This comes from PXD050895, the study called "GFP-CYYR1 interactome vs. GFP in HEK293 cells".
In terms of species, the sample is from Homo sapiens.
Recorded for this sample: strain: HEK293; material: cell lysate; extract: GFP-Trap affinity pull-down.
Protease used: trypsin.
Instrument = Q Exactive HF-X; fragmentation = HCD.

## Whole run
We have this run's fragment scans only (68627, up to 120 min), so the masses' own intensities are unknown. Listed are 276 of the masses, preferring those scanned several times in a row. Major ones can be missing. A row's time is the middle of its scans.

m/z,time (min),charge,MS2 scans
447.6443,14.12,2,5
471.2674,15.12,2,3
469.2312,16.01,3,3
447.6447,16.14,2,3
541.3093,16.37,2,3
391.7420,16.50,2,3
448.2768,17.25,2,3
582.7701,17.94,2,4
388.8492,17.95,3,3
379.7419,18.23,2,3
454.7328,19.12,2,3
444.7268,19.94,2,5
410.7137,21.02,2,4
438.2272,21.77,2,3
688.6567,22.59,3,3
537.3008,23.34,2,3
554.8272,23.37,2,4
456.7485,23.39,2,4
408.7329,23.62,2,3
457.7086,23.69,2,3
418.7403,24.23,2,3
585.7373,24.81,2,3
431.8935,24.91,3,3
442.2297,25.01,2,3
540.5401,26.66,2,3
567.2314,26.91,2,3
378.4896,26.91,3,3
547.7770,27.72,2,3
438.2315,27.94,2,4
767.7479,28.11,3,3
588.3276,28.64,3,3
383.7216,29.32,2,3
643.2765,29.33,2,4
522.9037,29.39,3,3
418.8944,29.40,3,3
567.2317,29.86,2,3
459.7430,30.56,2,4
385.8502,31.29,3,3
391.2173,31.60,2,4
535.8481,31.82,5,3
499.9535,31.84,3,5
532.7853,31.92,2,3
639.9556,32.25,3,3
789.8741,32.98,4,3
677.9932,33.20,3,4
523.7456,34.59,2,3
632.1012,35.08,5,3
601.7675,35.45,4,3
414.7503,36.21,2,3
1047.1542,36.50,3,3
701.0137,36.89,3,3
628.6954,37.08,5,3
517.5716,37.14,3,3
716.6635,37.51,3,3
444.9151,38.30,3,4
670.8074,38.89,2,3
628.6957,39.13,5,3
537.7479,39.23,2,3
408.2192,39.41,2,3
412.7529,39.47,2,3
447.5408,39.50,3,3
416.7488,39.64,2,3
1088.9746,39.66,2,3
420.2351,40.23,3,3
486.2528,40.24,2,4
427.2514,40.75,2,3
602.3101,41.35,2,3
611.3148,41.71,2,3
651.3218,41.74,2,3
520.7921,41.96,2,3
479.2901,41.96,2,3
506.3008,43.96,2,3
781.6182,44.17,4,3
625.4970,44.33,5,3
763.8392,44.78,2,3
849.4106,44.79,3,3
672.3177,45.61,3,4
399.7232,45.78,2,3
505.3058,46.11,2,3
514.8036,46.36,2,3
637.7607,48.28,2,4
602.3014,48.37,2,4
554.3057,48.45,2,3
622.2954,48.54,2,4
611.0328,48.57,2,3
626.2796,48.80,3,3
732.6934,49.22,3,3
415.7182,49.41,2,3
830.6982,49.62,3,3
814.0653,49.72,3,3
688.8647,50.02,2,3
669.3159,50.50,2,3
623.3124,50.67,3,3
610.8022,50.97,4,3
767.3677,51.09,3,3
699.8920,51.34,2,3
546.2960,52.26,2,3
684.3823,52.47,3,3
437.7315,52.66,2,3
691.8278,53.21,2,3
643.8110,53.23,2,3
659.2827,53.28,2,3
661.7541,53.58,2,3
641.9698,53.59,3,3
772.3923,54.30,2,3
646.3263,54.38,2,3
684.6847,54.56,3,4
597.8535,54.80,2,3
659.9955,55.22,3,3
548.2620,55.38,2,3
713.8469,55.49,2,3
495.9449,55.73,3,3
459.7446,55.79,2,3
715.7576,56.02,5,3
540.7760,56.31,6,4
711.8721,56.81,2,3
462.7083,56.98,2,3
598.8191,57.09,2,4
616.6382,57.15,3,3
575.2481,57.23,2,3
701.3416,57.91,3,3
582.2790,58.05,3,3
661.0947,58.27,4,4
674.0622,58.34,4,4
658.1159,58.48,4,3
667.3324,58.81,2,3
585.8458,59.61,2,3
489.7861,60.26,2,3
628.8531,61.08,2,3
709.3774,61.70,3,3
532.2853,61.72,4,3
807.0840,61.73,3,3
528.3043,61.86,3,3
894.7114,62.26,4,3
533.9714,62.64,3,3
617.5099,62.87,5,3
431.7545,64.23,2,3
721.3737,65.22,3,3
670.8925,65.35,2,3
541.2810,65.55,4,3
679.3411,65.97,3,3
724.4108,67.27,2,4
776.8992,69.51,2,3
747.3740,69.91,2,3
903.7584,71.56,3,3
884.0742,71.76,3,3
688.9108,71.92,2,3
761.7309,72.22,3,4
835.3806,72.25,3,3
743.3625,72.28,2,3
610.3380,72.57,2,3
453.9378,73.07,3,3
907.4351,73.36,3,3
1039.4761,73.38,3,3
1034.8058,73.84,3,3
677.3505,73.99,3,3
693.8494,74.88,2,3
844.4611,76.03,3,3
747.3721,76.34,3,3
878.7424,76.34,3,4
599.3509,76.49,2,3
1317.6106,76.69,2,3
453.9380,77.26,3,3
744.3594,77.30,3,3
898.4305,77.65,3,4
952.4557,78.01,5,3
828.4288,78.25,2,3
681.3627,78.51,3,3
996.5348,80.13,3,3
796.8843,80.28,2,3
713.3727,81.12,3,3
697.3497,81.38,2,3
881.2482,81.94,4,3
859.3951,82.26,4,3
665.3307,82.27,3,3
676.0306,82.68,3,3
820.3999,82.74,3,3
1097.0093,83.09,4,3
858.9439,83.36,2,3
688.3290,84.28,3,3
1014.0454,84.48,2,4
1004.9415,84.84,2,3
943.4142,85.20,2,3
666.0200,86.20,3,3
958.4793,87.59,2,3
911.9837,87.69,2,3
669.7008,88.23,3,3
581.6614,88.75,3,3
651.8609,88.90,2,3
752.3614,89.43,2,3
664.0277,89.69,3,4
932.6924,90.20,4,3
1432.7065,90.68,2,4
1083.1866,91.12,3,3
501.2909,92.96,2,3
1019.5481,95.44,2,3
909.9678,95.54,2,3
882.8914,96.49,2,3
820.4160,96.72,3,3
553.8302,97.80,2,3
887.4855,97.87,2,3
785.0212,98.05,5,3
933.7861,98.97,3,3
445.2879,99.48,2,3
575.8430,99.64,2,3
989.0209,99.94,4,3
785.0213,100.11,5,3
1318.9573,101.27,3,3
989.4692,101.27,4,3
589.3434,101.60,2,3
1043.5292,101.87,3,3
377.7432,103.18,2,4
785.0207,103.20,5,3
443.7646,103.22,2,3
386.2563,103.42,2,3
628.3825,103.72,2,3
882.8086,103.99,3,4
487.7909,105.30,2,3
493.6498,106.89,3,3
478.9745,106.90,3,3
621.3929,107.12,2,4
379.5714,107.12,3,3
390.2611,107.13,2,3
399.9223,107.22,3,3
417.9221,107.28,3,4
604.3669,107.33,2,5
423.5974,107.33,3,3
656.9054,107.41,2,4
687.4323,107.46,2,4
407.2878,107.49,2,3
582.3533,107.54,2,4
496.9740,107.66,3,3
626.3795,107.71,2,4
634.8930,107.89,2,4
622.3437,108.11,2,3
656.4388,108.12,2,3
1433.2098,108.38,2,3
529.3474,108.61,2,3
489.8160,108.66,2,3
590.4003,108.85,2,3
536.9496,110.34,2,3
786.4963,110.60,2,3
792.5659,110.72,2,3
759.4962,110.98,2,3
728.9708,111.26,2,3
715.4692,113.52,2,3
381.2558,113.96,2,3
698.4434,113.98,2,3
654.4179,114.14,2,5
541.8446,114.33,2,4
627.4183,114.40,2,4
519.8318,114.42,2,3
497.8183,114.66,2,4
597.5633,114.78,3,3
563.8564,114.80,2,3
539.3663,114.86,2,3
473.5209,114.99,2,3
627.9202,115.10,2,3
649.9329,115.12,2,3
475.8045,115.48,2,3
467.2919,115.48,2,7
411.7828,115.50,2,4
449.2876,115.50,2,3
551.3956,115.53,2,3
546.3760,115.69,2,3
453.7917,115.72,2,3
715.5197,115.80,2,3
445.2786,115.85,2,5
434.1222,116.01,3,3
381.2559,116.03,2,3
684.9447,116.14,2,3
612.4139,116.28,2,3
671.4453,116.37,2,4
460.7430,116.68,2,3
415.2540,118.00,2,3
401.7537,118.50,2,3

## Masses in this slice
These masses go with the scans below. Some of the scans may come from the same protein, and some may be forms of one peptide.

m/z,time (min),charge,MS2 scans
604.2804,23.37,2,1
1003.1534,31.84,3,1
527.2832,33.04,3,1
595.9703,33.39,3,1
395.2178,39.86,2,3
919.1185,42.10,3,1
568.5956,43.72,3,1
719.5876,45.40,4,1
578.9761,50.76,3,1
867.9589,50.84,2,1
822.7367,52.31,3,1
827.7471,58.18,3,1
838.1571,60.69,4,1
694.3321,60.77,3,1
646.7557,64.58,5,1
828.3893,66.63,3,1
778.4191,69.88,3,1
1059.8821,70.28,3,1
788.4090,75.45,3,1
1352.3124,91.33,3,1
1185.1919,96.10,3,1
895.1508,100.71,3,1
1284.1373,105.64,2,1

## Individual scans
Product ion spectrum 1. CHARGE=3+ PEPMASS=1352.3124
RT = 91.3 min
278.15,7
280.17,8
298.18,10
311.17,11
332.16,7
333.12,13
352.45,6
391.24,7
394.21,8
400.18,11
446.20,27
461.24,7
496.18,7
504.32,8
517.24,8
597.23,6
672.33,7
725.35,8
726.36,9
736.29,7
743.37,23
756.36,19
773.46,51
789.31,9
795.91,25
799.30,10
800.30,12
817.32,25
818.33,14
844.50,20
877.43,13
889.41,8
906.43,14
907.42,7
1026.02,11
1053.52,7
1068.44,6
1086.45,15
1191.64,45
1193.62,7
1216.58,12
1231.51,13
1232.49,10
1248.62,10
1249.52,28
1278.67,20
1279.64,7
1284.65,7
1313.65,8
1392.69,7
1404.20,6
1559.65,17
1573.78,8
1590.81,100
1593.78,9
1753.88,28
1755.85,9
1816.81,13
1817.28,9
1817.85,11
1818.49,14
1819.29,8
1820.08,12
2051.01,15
Interpreted peaks:
278.15	y2+ +MK
391.24	y3+ +L
504.32	y4+ +L
773.46	y7+ +PAT
844.50	y8+ +A
1191.64	y11+ +PSY
1278.67	y12+ +S
1392.69	y13+ +N
1590.81	y15+ +PT
795.91	y15++
1753.88	y16+ +Y
877.43	y16++
2051.01	y19+ +PSL
1026.02	y19++
1248.62	y23++
333.12	b3+ +NM(ox)A
496.18	b4+ +Y
597.23	b5+ +T
817.32	b7+ +GY
1086.45	b10+ +PTA
1249.52	b11+ +Y
1559.65	b15+
1573.78	y15-NH3+
799.30	b7-H2O+
800.30	b7-NH3+
1068.44	b10-H2O+
1231.51	b11-H2O+
1232.49	b11-NH3+
280.17	int(PSL-H2O)
298.18	int(PSL)
311.17	int(PAAA)
332.16	int(AYP)
400.18	int(PTNS)
446.20	int(PAYN)
461.24	int(PSLY)
Suggested sequence: NM(ox)AYTGYPTAYPAAAPAYNPSLYPTNSPSYAPATLLMK, probability 90%

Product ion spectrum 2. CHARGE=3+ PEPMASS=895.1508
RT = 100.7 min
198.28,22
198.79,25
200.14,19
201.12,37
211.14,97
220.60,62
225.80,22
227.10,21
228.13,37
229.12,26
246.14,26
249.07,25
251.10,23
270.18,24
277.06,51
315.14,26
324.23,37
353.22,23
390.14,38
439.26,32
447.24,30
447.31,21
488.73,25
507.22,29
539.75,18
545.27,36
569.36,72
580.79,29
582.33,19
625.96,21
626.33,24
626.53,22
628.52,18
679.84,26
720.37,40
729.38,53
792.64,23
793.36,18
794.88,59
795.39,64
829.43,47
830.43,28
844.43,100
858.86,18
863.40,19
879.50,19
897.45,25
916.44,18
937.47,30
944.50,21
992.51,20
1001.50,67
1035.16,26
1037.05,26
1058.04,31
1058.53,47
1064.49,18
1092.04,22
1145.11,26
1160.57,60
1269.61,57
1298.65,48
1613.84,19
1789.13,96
Interpreted peaks:
246.14	y2+ +NI
569.36	y5+ +PLL
488.73	b8++
545.27	b9++ +L
1160.57	b10+ +A
580.79	b10++
679.84	b12++ +PT
729.38	b13++ +V
844.43	b15++ +MV
937.47	b16++ +W
1001.50	b17++ +Q
1058.04	b18++ +I
228.13	y2-H2O+
229.12	y2-NH3+
720.37	b13-H2O++
324.23	int(IPL)
1058.53	b18++ M+1
Suggested sequence: ARQPHQEELAPTVMVWQIPLLNI, probability 90%

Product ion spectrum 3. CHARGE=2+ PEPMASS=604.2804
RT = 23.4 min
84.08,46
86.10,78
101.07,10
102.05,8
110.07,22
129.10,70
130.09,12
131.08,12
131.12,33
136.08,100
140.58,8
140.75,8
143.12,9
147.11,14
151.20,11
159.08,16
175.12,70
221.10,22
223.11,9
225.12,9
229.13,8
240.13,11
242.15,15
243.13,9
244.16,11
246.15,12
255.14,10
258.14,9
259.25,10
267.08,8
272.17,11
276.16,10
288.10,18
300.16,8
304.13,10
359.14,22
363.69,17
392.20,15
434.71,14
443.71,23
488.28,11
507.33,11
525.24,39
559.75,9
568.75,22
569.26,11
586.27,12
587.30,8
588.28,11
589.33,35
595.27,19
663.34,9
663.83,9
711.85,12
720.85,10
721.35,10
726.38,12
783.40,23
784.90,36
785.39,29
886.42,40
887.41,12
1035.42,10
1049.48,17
Interpreted peaks:
175.12	y1+ +R
246.15	y2+ +A
488.28	y4+ +EI
589.33	y5+ +T
726.38	y6+ +H
363.69	y6++
783.40	y7+ +G
392.20	y7++
886.42	y8+ +C
443.71	y8++
1049.48	y9+ +Y
525.24	y9++
568.75	y10++ +S
159.08	b2+ +AS
229.13	y2-NH3+
434.71	y8-H2O++
559.75	y10-H2O++
304.13	b3-H2O+
131.08	a2+
595.27	p-H2O++
225.12	int(EI-H2O)
243.13	int(EI)
267.08	int(YC)
86.10	imm. L/I
102.05	imm. E
110.07	imm. H
136.08	imm. Y
Suggested sequence: ASYCGHTEIAR, probability 99%

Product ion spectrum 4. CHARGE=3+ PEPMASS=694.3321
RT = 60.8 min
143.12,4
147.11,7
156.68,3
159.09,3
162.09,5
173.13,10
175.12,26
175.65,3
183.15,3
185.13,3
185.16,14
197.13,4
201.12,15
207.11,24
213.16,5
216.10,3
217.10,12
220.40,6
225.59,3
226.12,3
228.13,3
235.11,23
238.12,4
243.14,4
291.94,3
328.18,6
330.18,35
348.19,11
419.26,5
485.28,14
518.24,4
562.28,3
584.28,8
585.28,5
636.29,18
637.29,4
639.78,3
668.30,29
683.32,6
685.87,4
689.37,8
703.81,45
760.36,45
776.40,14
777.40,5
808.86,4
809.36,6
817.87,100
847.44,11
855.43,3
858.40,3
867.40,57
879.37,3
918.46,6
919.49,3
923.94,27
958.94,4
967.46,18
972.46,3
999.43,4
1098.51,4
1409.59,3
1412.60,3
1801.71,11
Interpreted peaks:
175.12	y1+ +R
636.29	y6+
879.37	y9+ +GAD
518.24	y10++ +R
639.78	y12++ +NE
668.30	y13++ +G
703.81	y14++ +A
760.36	y15++ +L
817.87	y16++ +D
867.40	y17++ +V
923.94	y18++ +L
967.46	y19++ +S
235.11	b2+ +FS
348.19	b3+ +L
562.28	b5+ +VD
216.10	y4-NH3++
808.86	y16-H2O++
809.36	y16-NH3++
858.40	y17-H2O++
958.94	y19-NH3++
217.10	b2-H2O+
330.18	b3-H2O+
207.11	a2+
173.13	int(SL-CO)
185.13	int(LA)
185.16	int(LV-CO)
201.12	int(SL)
213.16	int(LV)
328.18	int(LVD)
Suggested sequence: FSLVDLAGNERGADTSSADR, probability 99%

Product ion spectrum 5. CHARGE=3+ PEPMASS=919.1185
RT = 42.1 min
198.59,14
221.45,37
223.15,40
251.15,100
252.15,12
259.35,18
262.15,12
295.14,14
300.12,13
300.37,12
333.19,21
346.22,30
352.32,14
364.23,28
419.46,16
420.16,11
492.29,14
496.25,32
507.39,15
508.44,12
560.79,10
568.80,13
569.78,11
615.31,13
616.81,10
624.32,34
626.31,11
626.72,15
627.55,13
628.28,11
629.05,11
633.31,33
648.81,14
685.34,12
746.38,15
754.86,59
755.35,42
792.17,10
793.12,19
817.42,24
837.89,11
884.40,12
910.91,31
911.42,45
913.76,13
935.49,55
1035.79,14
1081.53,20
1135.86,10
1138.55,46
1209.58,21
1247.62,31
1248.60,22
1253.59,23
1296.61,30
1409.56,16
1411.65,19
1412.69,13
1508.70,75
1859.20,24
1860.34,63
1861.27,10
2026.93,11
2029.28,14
Interpreted peaks:
262.15	y2+ +SR
333.19	y3+ +A
496.25	y4+ +Y
633.31	y5+ +H
746.38	y6+ +L
817.42	y7+ +A
1081.53	y9+ +YT
1138.55	y10+ +G
569.78	y10++
1209.58	y11+ +A
1296.61	y12+ +S
648.81	y12++
1411.65	y13+ +D
1508.70	y14+ +P
754.86	y14++
910.91	y17++ +PSQ
251.15	b2+ +HL
364.23	b3+ +I
492.29	b4+ +Q
935.49	b8+
1247.62	b11+ +PSQ
624.32	b11++
837.89	b16++
346.22	b3-H2O+
615.31	b11-H2O++
223.15	a2+
300.12	int(DPS)
911.42	y17++ M+1
Suggested sequence: HLIQKAEDPSQPDSAGYTALHYASR, probability 99%

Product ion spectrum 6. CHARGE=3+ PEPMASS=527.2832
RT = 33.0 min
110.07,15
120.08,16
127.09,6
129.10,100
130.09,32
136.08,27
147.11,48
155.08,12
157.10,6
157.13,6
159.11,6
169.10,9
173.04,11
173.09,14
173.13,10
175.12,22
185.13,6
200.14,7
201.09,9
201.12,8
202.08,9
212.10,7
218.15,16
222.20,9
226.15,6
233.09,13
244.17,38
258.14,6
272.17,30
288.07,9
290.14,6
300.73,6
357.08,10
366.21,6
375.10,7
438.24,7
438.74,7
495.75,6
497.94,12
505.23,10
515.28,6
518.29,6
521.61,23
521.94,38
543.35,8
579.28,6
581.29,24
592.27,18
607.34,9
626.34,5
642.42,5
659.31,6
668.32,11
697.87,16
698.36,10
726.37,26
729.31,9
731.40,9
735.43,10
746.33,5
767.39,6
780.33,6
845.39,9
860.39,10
Interpreted peaks:
147.11	y1+ +K
218.15	y2+ +A
607.34	y5+ +EFL
735.43	y6+ +K
697.87	y12++
726.37	y13++ +G
659.31	b6+
746.33	b7+ +S
845.39	b8+ +V
129.10	y1-H2O+
130.09	y1-NH3+
200.14	y2-H2O+
201.12	y2-NH3+
169.10	b2-NH3+
729.31	b7-NH3+
521.61	p-NH3+++
518.29	int(KEFL)
120.08	imm. F
521.94	p-NH3+++ M+1
Suggested sequence: KGSEQESVKEFLAK, probability 99%

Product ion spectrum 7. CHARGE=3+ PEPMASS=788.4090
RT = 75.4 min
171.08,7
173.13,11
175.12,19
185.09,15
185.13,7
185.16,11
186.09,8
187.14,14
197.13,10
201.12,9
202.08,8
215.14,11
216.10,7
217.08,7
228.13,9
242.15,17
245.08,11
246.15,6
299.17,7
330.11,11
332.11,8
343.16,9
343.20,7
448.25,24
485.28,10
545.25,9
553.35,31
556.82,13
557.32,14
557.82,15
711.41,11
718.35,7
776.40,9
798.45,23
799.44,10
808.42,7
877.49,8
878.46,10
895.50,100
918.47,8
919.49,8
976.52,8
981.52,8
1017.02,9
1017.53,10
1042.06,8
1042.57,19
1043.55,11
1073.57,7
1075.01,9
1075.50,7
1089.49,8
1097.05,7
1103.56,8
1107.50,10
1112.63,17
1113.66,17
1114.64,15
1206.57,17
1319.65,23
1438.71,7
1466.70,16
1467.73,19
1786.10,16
Interpreted peaks:
175.12	y1+ +R
246.15	y2+ +A
343.20	y3+ +P
553.35	y5+ +PL
711.41	y7+ +GT
798.45	y8+ +S
895.50	y9+ +P
448.25	y9++
1042.57	y10+ +F
1107.50	b11+
1206.57	b12+ +V
1319.65	b13+ +L
1466.70	b14+ +F
877.49	y9-H2O+
878.46	y9-NH3+
1089.49	b11-H2O+
545.25	b11-H2O++
173.13	int(TV-CO)
185.09	int(PS)
201.12	int(TV)
216.10	int(SGA)
217.08	int(ES)
245.08	int(DE)
332.11	int(DES)
343.16	int(PSGT)
Suggested sequence: GVDESGASRFTVLFPSGTPLPAR isolated at M+2, probability 90%

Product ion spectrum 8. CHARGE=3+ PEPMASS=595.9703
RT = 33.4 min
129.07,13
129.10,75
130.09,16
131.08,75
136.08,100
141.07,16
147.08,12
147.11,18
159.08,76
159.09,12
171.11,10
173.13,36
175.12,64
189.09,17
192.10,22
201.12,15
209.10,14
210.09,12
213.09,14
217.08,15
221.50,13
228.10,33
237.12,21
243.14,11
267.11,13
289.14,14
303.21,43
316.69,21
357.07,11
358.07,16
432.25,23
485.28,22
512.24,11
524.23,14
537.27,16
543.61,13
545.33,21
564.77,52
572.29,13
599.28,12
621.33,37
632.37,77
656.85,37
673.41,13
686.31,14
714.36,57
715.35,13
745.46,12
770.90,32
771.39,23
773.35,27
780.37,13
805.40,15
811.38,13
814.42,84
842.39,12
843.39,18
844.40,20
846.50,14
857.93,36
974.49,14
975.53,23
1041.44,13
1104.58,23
Interpreted peaks:
175.12	y1+ +R
303.21	y2+ +K
432.25	y3+ +E
545.33	y4+ +I
632.37	y5+ +S
316.69	y5++
745.46	y6+ +I
846.50	y7+ +T
975.53	y8+ +E
1104.58	y9+ +E
621.33	y10++ +H
656.85	y11++ +A
714.36	y12++ +D
770.90	y13++ +L
814.42	y14++ +S
857.93	y15++ +S
159.08	b2+ +AS
1041.44	b10+
805.40	y14-H2O++
141.07	b2-H2O+
228.10	b3-H2O+
131.08	a2+
173.13	int(SL-CO)
201.12	int(SL)
209.10	int(AH)
267.11	int(HE)
Suggested sequence: ASSLDAHEETISIEKR, probability 99%

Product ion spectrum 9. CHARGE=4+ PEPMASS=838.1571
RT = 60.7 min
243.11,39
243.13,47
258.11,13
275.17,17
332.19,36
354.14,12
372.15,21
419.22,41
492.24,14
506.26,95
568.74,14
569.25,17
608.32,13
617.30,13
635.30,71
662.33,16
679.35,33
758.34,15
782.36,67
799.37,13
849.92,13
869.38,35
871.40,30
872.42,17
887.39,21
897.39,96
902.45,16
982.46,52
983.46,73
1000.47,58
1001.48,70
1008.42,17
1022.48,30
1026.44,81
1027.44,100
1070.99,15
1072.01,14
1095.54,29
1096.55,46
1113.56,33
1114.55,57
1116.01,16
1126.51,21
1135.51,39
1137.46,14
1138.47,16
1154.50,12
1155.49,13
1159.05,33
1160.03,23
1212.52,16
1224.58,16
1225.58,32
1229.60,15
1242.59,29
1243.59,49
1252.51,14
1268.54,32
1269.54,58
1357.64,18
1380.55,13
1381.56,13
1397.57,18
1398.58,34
Interpreted peaks:
849.92	y15++
1022.48	y18++ +CLE
1072.01	y19++ +V
1159.05	y21++ +SS
608.32	b5+
679.35	b6+ +A
617.30	y5-NH3+
662.33	b6-NH3+
902.45	b9-H2O+
Suggested sequence: QHTLQAPGSISSVCLELYESDGKNSAKEETK, probability 60%
Probably co-isolated: EIETYHNLLEGGQEDFESSGAGK, charge 3, m/z 837.38; its peaks: b2+ 243.13, y3+ 275.17, y4+ 332.19, y5+ 419.22, y6+ 506.26, y7+ 635.30, y8+ 782.36, b7+ 887.39, y9+ 897.39, b8+ 1000.47, y10+ 1026.44, b9+ 1113.56, y11+ 1154.50, b10+ 1242.59, y13+ 1268.54, y14+ 1397.57

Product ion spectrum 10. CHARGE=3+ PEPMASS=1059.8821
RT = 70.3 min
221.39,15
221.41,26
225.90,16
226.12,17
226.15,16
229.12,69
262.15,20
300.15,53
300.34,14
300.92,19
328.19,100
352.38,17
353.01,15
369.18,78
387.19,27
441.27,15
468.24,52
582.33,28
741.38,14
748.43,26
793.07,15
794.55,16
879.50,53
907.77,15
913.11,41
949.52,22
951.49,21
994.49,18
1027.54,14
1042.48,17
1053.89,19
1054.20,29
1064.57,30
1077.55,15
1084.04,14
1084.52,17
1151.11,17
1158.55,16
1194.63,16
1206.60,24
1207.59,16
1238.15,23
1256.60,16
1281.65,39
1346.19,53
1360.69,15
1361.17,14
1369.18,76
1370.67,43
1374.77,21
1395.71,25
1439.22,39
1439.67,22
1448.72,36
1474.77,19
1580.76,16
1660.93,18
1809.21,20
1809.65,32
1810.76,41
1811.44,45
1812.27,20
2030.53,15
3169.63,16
Interpreted peaks:
262.15	y2+ +SR
748.43	y6+
949.52	y8+ +NS
1077.55	y9+ +Q
1206.60	y10+ +E
1448.72	y13+ +GGK
1084.04	y20++
1256.60	y23++ +TDE
1369.18	y25++ +PK
328.19	b3+ +VVE
441.27	b4+ +L
1360.69	y25-NH3++
994.49	b9-NH3+
741.38	b14-H2O++
1053.89	p-H2O+++
1054.20	p-NH3+++
300.15	int(EGL)
Suggested sequence: VVELPKTDEGLGFNVMGGKEQNSPIYISR, probability 90%

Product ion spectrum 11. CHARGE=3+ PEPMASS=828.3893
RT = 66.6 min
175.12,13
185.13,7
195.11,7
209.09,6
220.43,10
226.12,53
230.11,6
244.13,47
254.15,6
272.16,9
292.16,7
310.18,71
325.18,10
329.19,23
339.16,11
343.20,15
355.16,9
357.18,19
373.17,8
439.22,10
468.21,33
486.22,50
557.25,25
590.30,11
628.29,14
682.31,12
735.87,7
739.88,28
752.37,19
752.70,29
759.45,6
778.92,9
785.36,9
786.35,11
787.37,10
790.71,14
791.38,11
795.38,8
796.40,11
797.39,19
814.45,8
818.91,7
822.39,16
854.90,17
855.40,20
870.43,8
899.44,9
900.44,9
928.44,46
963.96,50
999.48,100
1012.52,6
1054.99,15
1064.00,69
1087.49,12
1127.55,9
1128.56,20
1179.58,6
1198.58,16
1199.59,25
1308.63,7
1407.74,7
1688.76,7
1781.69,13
Interpreted peaks:
310.18	y2+ +YK
439.22	y3+ +E
682.31	y5+ +NE
795.38	y6+ +I
1179.58	y9+ +ERV
590.30	y9++
1308.63	y10+ +E
739.88	y12++ +AV
797.39	y13++ +D
854.90	y14++ +D
928.44	y15++ +F
963.96	y16++ +A
999.48	y17++ +A
1064.00	y18++ +E
752.37	y19+++ +K
790.71	y20+++ +D
357.18	b3+ +(ac)-ADK
486.22	b4+ +E
557.25	b5+ +A
628.29	b6+ +A
1688.76	b15+
1087.49	b19++
292.16	y2-H2O+
1054.99	y18-H2O++
339.16	b3-H2O+
468.21	b4-H2O+
786.35	b14-H2O++
822.39	p-H2O+++
244.13	int(DK)
355.16	int(DKE-H2O)
373.17	int(DKE)
752.70	y19+++ M+1
855.40	y14++ M+1
Suggested sequence: (ac)-ADKEAAFDDAVEERVINEEYK, probability 99%

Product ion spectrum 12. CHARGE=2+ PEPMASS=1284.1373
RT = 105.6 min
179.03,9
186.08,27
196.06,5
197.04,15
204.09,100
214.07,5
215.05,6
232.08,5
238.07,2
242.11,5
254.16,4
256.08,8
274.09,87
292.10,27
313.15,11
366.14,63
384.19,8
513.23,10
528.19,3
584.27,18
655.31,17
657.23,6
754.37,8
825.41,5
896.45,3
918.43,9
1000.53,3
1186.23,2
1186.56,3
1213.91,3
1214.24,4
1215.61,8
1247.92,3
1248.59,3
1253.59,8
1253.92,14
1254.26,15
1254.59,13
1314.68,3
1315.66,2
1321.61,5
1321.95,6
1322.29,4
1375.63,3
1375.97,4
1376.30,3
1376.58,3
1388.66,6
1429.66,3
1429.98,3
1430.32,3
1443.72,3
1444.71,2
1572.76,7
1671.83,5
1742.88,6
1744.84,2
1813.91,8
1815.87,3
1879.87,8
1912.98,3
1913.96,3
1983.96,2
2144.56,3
Interpreted peaks: no ion series assigned
Suggested sequence: not identified

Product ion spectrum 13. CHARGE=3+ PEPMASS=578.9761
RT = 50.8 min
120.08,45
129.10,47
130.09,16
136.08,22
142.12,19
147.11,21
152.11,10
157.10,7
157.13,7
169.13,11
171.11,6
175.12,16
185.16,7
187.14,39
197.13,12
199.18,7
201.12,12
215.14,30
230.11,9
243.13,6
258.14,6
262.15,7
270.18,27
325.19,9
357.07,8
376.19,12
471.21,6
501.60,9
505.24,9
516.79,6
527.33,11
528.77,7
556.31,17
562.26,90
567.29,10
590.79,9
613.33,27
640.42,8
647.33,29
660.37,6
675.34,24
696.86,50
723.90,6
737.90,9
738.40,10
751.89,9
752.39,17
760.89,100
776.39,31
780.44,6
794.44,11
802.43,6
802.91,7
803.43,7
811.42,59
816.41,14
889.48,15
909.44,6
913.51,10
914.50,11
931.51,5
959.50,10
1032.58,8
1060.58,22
Interpreted peaks:
175.12	y1+ +R
262.15	y2+ +S
376.19	y3+ +N
505.24	y4+ +E
562.26	y5+ +G
675.34	y6+ +I
909.44	y8+ +SF
590.79	y10++ +RD
647.33	y11++ +L
696.86	y12++ +V
760.89	y13++ +Q
811.42	y14++ +T
215.14	b2+ +LT
913.51	b8+
1060.58	b9+ +F
751.89	y13-H2O++
752.39	y13-NH3++
197.13	b2-H2O+
325.19	b3-H2O+
187.14	a2+
1032.58	a9+
171.11	int(IG)
230.11	int(TQ)
120.08	imm. F
Suggested sequence: LTQVLRDSFIGENSR, probability 99%

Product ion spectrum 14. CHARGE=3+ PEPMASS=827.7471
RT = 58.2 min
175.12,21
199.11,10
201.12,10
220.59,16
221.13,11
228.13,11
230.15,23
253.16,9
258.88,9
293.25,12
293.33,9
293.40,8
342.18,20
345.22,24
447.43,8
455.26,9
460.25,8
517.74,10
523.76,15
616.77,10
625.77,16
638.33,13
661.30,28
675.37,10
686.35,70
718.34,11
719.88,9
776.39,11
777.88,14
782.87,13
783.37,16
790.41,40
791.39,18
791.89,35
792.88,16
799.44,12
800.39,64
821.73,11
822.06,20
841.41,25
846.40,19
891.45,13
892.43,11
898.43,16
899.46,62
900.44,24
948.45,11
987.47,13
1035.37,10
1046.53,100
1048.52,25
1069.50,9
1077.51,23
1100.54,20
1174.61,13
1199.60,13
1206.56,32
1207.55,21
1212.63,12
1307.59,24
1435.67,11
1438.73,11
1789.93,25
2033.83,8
Interpreted peaks:
175.12	y1+ +R
345.22	y3+ +VA
460.25	y4+ +D
686.35	y6+ +PE
800.39	y7+ +N
899.46	y8+ +V
1046.53	y9+ +F
523.76	y9++
1174.61	y10+ +K
638.33	y11++ +T
846.40	y15++
675.37	b5+
790.41	b6+ +D
891.45	b7+ +T
1077.51	b9+ +GE
1206.56	b10+ +E
1307.59	b11+ +T
1435.67	b12+ +K
791.89	b13++ +F
841.41	b14++ +V
898.43	b15++ +N
783.37	y7-NH3+
253.16	b2-NH3+
782.87	b13-H2O++
821.73	p-H2O+++
822.06	p-NH3+++
230.15	int(TK)
Suggested sequence: LRYEIDTGEETKFVNPEDVAR, probability 99%

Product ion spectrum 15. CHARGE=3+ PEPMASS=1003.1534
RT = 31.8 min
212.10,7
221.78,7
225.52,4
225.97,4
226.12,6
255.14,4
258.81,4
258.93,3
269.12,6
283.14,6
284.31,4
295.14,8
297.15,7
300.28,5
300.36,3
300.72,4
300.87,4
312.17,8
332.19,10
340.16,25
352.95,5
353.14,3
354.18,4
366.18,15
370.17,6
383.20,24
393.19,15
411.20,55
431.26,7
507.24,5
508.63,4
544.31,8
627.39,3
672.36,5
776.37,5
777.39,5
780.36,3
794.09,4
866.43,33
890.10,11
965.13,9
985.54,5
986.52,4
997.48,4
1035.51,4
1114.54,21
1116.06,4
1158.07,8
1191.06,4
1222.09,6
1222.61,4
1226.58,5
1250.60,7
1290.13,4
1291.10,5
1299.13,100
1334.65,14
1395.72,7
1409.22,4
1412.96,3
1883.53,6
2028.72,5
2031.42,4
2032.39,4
Interpreted peaks:
544.31	y6+
1395.72	y16+
1114.54	y26++
1158.07	y27++ +S
1222.09	y29++ +GA
1250.60	y30++ +G
1299.13	y31++ +P
1334.65	y32++ +A
965.13	y35+++ +PGA
212.10	b3+ +GGP
269.12	b4+ +G
340.16	b5+ +A
411.20	b6+ +A
780.36	b11+
1290.13	y31-H2O++
393.19	b6-H2O+
312.17	a5+
383.20	a6+
997.48	p-NH3+++
226.12	int(PGA)
283.14	int(GPGA)
297.15	int(PGAA)
370.17	int(PGGAS)
Suggested sequence: GGPGAAPGGASPASSSSAASSPSSGRAPGAAPSAAAK, probability 90%

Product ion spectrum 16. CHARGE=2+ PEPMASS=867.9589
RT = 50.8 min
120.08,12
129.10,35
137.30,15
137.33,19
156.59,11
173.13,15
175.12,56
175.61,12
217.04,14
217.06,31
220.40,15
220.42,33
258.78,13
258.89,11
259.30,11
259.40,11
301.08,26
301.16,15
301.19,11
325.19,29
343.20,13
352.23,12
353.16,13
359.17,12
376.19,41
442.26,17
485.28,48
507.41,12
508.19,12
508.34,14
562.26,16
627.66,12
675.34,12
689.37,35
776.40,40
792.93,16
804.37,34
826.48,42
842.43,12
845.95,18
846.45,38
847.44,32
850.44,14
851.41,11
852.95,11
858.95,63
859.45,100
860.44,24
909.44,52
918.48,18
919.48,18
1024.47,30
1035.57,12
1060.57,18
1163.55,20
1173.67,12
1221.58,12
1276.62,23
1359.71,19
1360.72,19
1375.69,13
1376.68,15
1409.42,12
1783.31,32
The same neutral mass as scan 13, at another charge and at about the same time. The peaks in common include scan 13's b9+, y1+, y3+, y5+, y6+ and y8+.
Interpreted peaks:
175.12	y1+ +R
376.19	y3+ +NS
562.26	y5+ +GE
675.34	y6+ +I
909.44	y8+ +SF
1024.47	y9+ +D
343.20	b3+ +LTQ
442.26	b4+ +V
826.48	b7+ +LRD
1060.57	b9+ +SF
1173.67	b10+ +I
1359.71	b12+ +GE
359.17	y3-NH3+
1163.55	y10-NH3+
1276.62	y11-NH3+
1375.69	y12-NH3+
325.19	b3-H2O+
858.95	p-H2O++
859.45	p-NH3++
120.08	imm. F
1360.72	b12+ M+1
1376.68	y12-NH3+ M+1
Suggested sequence: LTQVLRDSFIGENSR, probability 99%

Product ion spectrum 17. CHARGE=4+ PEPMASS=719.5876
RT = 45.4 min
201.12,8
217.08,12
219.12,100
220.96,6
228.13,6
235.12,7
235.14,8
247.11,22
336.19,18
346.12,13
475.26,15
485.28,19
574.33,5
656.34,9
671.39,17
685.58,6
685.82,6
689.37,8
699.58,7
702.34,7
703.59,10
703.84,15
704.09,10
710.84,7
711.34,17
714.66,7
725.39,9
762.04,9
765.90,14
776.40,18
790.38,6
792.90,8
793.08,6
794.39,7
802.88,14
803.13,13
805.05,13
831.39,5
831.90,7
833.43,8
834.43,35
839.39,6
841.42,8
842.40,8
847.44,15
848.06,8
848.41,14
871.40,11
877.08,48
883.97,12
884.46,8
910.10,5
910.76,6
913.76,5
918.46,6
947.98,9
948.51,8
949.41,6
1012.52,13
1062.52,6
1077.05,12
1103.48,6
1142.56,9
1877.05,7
Interpreted peaks:
475.26	y4+
574.33	y5+ +V
671.39	y6+ +P
336.19	y6++
765.90	y15++
834.43	y16++ +H
883.97	y17++ +V
947.98	y18++ +Q
1012.52	y19++ +E
1142.56	y21++ +ME
762.04	y21+++
805.05	y22+++ +E
848.06	y23+++ +E
877.08	y24+++ +S
910.10	y25+++ +V
247.11	b2+ +M(ox)V
219.12	a2+
703.59	p-CH4SO++++
201.12	int(SI)
217.08	int(SE)
228.13	int(QV)
346.12	int(SEE)
703.84	p-CH4SO++++ M+1
704.09	p-CH4SO++++ M+2
Suggested sequence: M(ox)VSEEMEEQVHSIRGSSSANPVNSVR, probability 98%

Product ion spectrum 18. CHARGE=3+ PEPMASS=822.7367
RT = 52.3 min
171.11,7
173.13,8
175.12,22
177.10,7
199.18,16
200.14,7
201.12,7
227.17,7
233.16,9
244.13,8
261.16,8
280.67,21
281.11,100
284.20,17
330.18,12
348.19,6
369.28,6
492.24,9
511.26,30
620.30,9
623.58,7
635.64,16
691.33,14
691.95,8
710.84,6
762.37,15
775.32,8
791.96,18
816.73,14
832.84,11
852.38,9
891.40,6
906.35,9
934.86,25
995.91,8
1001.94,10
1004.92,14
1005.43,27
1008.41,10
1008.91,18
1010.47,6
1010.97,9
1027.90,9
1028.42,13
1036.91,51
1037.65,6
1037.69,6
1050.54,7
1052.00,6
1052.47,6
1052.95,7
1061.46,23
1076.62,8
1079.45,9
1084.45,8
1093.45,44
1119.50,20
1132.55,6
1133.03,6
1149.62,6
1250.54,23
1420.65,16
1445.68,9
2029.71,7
Compared with scan 4, the neutral mass is about 385.21 Da heavier. Recurring here: scan 4's b3+ and y1+. Shifted by that mass, divided by the ion's charge: that scan's y10++ to 710.84 (y13++ here), y16++ to 1010.47 (y19++ here).
Interpreted peaks:
175.12	y1+ +R
280.67	y4++ +RQT
511.26	y9++
710.84	y13++
1010.47	y19++
348.19	b3+ +FSL
1445.68	b14+
1119.50	y10-NH3+
1001.94	y19-NH3++
330.18	b3-H2O+
852.38	b17-NH3++
816.73	p-H2O+++
1010.97	y19++ M+1
Suggested sequence: FSLVDLAGNERGADTSSADRQTR, probability 90%

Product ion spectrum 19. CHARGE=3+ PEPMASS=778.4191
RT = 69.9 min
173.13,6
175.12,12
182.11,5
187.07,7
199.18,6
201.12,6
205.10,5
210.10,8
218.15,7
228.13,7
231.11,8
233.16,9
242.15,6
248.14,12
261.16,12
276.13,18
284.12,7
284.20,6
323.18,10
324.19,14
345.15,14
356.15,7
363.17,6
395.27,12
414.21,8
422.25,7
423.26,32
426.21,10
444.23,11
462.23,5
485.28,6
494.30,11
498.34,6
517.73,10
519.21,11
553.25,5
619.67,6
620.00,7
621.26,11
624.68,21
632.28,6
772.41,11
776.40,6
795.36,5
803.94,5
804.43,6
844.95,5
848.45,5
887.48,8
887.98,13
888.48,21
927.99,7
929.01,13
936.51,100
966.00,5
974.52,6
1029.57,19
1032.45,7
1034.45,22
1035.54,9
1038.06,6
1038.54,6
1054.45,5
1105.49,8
Interpreted peaks:
175.12	y1+ +R
498.34	y4+ +IPL
803.94	y15++
887.98	y17++ +PA
936.51	y18++ +P
1029.57	y20++ +SV
276.13	b2+ +QF
363.17	b3+ +S
462.23	b4+ +V
927.99	y18-NH3++
345.15	b3-H2O+
444.23	b4-H2O+
966.00	b19-H2O++
248.14	a2+
772.41	p-H2O+++
242.15	int(AVA)
888.48	y17++ M+1
Suggested sequence: QFSVPPAPTRPSCPAVAEIPLR, probability 90%

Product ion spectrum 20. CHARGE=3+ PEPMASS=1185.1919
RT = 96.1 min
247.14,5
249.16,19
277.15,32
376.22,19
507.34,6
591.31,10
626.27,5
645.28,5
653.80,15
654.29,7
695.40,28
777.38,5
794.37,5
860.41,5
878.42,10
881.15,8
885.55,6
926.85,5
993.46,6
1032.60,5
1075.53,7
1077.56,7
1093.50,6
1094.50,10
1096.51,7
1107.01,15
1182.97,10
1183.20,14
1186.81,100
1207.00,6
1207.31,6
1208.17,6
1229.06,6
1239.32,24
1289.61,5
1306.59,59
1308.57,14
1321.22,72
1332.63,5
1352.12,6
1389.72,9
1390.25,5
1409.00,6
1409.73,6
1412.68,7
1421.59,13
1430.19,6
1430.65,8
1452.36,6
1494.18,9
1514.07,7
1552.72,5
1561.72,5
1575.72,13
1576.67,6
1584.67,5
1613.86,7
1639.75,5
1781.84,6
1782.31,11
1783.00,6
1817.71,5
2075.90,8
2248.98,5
Interpreted peaks:
591.31	y5+
777.38	y6+ +W
878.42	y7+ +T
993.46	y8+ +D
1094.50	y9+ +T
1306.59	y11+ +PD
653.80	y11++
1421.59	y12+ +D
1584.67	y13+ +Y
1308.57	y22++
277.15	b2+ +IY
376.22	b3+ +V
1075.53	b10+
860.41	y7-H2O+
645.28	y11-NH3++
249.16	a2+
Suggested sequence: IYVLGGYDGHTFLDSVECYDPDTDTWSEVTR, probability 90%

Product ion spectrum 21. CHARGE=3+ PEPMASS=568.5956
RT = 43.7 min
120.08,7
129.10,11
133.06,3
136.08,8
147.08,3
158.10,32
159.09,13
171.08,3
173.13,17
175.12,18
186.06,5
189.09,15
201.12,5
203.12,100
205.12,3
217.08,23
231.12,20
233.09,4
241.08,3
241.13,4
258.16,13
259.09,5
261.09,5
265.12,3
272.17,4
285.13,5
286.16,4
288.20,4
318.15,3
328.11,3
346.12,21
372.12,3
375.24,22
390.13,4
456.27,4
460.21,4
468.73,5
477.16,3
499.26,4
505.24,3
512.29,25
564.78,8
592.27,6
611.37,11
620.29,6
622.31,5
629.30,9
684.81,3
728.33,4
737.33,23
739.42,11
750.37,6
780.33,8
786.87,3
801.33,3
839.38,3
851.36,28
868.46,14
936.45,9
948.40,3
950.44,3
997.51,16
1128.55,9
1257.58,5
Interpreted peaks:
175.12	y1+ +R
288.20	y2+ +I
375.24	y3+ +S
512.29	y4+ +H
611.37	y5+ +V
739.42	y6+ +Q
868.46	y7+ +E
997.51	y8+ +E
499.26	y8++
1128.55	y9+ +M
564.78	y9++
1257.58	y10+ +E
629.30	y10++
737.33	y12++ +SE
786.87	y13++ +V
231.12	b2+ +MV
318.15	b3+ +S
620.29	y10-H2O++
684.81	y11-H2O++
728.33	y12-H2O++
203.12	a2+
173.13	int(SI-CO)
189.09	int(SE-CO)
201.12	int(SI)
217.08	int(SE)
233.09	int(EM-CO)
241.08	int(EE-H2O)
259.09	int(EE)
261.09	int(EM)
328.11	int(SEE-H2O)
346.12	int(SEE)
372.12	int(EEM-H2O)
390.13	int(EEM)
477.16	int(SEEM)
Suggested sequence: MVSEEMEEQVHSIR, probability 99%

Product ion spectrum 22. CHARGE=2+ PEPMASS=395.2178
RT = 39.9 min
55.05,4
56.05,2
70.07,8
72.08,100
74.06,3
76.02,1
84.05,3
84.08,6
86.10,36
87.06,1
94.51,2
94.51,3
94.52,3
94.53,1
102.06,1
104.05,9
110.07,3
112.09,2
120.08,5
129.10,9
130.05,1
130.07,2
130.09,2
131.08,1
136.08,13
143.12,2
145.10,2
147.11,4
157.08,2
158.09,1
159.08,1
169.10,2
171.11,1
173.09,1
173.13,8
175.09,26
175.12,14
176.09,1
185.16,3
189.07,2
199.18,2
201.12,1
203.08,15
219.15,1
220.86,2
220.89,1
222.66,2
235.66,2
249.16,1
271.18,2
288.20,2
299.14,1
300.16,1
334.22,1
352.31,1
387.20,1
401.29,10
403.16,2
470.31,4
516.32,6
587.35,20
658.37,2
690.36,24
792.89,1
Interpreted peaks:
175.12	y1+ +R
288.20	y2+ +I
401.29	y3+ +L
516.32	y4+ +D
587.35	y5+ +A
690.36	y6+ +C
203.08	b2+ +VC
158.09	y1-NH3+
271.18	y2-NH3+
175.09	a2+
300.16	int(ADL)
403.16	int(CADL)
72.08	imm. V
86.10	imm. L/I
112.09	imm. R-NH3
Suggested sequence: VCADLIR, probability 99%

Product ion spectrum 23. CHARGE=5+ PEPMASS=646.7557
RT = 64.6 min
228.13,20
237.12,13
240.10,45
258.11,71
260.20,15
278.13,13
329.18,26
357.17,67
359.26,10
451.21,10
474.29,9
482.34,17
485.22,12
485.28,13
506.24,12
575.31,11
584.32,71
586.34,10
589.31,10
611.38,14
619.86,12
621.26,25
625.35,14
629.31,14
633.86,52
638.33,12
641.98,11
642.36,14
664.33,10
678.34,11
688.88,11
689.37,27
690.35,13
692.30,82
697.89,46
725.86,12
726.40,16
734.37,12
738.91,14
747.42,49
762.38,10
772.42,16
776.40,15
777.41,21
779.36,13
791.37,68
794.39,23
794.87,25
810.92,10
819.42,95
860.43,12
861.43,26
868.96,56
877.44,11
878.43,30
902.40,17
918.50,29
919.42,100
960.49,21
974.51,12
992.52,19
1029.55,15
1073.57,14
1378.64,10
Interpreted peaks:
260.20	y2+ +IK
359.26	y3+ +V
474.29	y4+ +D
589.31	y5+ +D
861.43	y8+ +NSA
960.49	y9+ +V
1073.57	y10+ +L
734.37	y13++ +QEH
819.42	y15++ +GL
868.96	y16++ +V
918.50	y17++ +V
482.34	b4+
611.38	b5+ +E
726.40	b6+ +D
584.32	b10++
633.86	b11++ +V
697.89	b12++ +Q
747.42	b13++ +V
725.86	y13-NH3++
810.92	y15-NH3++
860.43	y16-NH3++
575.31	b10-H2O++
625.35	b11-NH3++
688.88	b12-H2O++
689.37	b12-NH3++
738.91	b13-NH3++
228.13	int(QV)
240.10	int(QE-H2O)
258.11	int(QE)
Suggested sequence: LRVLEDGKQQVQVVGLQEHLVNSADDVIK, probability 99%

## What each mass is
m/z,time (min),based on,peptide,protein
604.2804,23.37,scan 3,ASYCGHTEIAR,ANKRD39
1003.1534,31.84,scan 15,GGPGAAPGGASPASSSSAASSPSSGRAPGAAPSAAAK,KLF16
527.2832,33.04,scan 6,KGSEQESVKEFLAK,PRKACA
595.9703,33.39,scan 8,ASSLDAHEETISIEKR,PPP4R1
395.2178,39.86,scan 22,VCADLIR,RPS20
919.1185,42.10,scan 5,HLIQKAEDPSQPDSAGYTALHYASR,ANKRD39
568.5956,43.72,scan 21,MVSEEMEEQVHSIR,KIF2C
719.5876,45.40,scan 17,M(ox)VSEEMEEQVHSIRGSSSANPVNSVR,KIF2C
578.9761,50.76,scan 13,LTQVLRDSFIGENSR,KIF2C (or a close relative)
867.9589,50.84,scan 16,LTQVLRDSFIGENSR,KIF2C (or a close relative)
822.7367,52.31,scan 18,FSLVDLAGNERGADTSSADRQTR,KIF2C
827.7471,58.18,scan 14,LRYEIDTGEETKFVNPEDVAR,HSPA14
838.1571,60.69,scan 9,QHTLQAPGSISSVCLELYESDGKNSAKEETK (uncertain),"HSPA14, if the peptide is right"
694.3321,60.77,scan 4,FSLVDLAGNERGADTSSADR,KIF2C
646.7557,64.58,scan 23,LRVLEDGKQQVQVVGLQEHLVNSADDVIK,KIF2C
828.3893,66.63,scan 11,(ac)-ADKEAAFDDAVEERVINEEYK,RBBP4
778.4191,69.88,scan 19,QFSVPPAPTRPSCPAVAEIPLR,KIF2C
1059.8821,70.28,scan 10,VVELPKTDEGLGFNVMGGKEQNSPIYISR,LIN7A
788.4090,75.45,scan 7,GVDESGASRFTVLFPSGTPLPAR isolated at M+2,HSPA14
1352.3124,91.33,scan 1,NM(ox)AYTGYPTAYPAAAPAYNPSLYPTNSPSYAPATLLMK,FAM168A (or a close relative)
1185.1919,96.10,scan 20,IYVLGGYDGHTFLDSVECYDPDTDTWSEVTR,KEAP1
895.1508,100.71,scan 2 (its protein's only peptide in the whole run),ARQPHQEELAPTVMVWQIPLLNI,ARHGEF10 (rests on one peptide)
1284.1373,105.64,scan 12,unassigned,-

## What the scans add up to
- Scans 3 and 5: 2 peptides of Ankyrin repeat domain-containing protein 39 (ANKRD39, Q53RE8). These scans cover residues 49-73 and 104-114 of its 183 residues.
- Scans 4, 13, 16, 17, 18, 19, 21 and 23: 7 peptides of Kinesin-like protein KIF2C (KIF2C, Q99661). These scans cover residues 142-189, 419-447, 488-510 and 544-558 of its 725 residues. 1 of the peptides could also come from a close relative.
- Scans 7 and 14: 2 peptides of Heat shock 70 kDa protein 14 (HSPA14, Q0VDF9). These scans cover residues 98-118 and 403-425 of its 509 residues. Scan 9 may belong here too.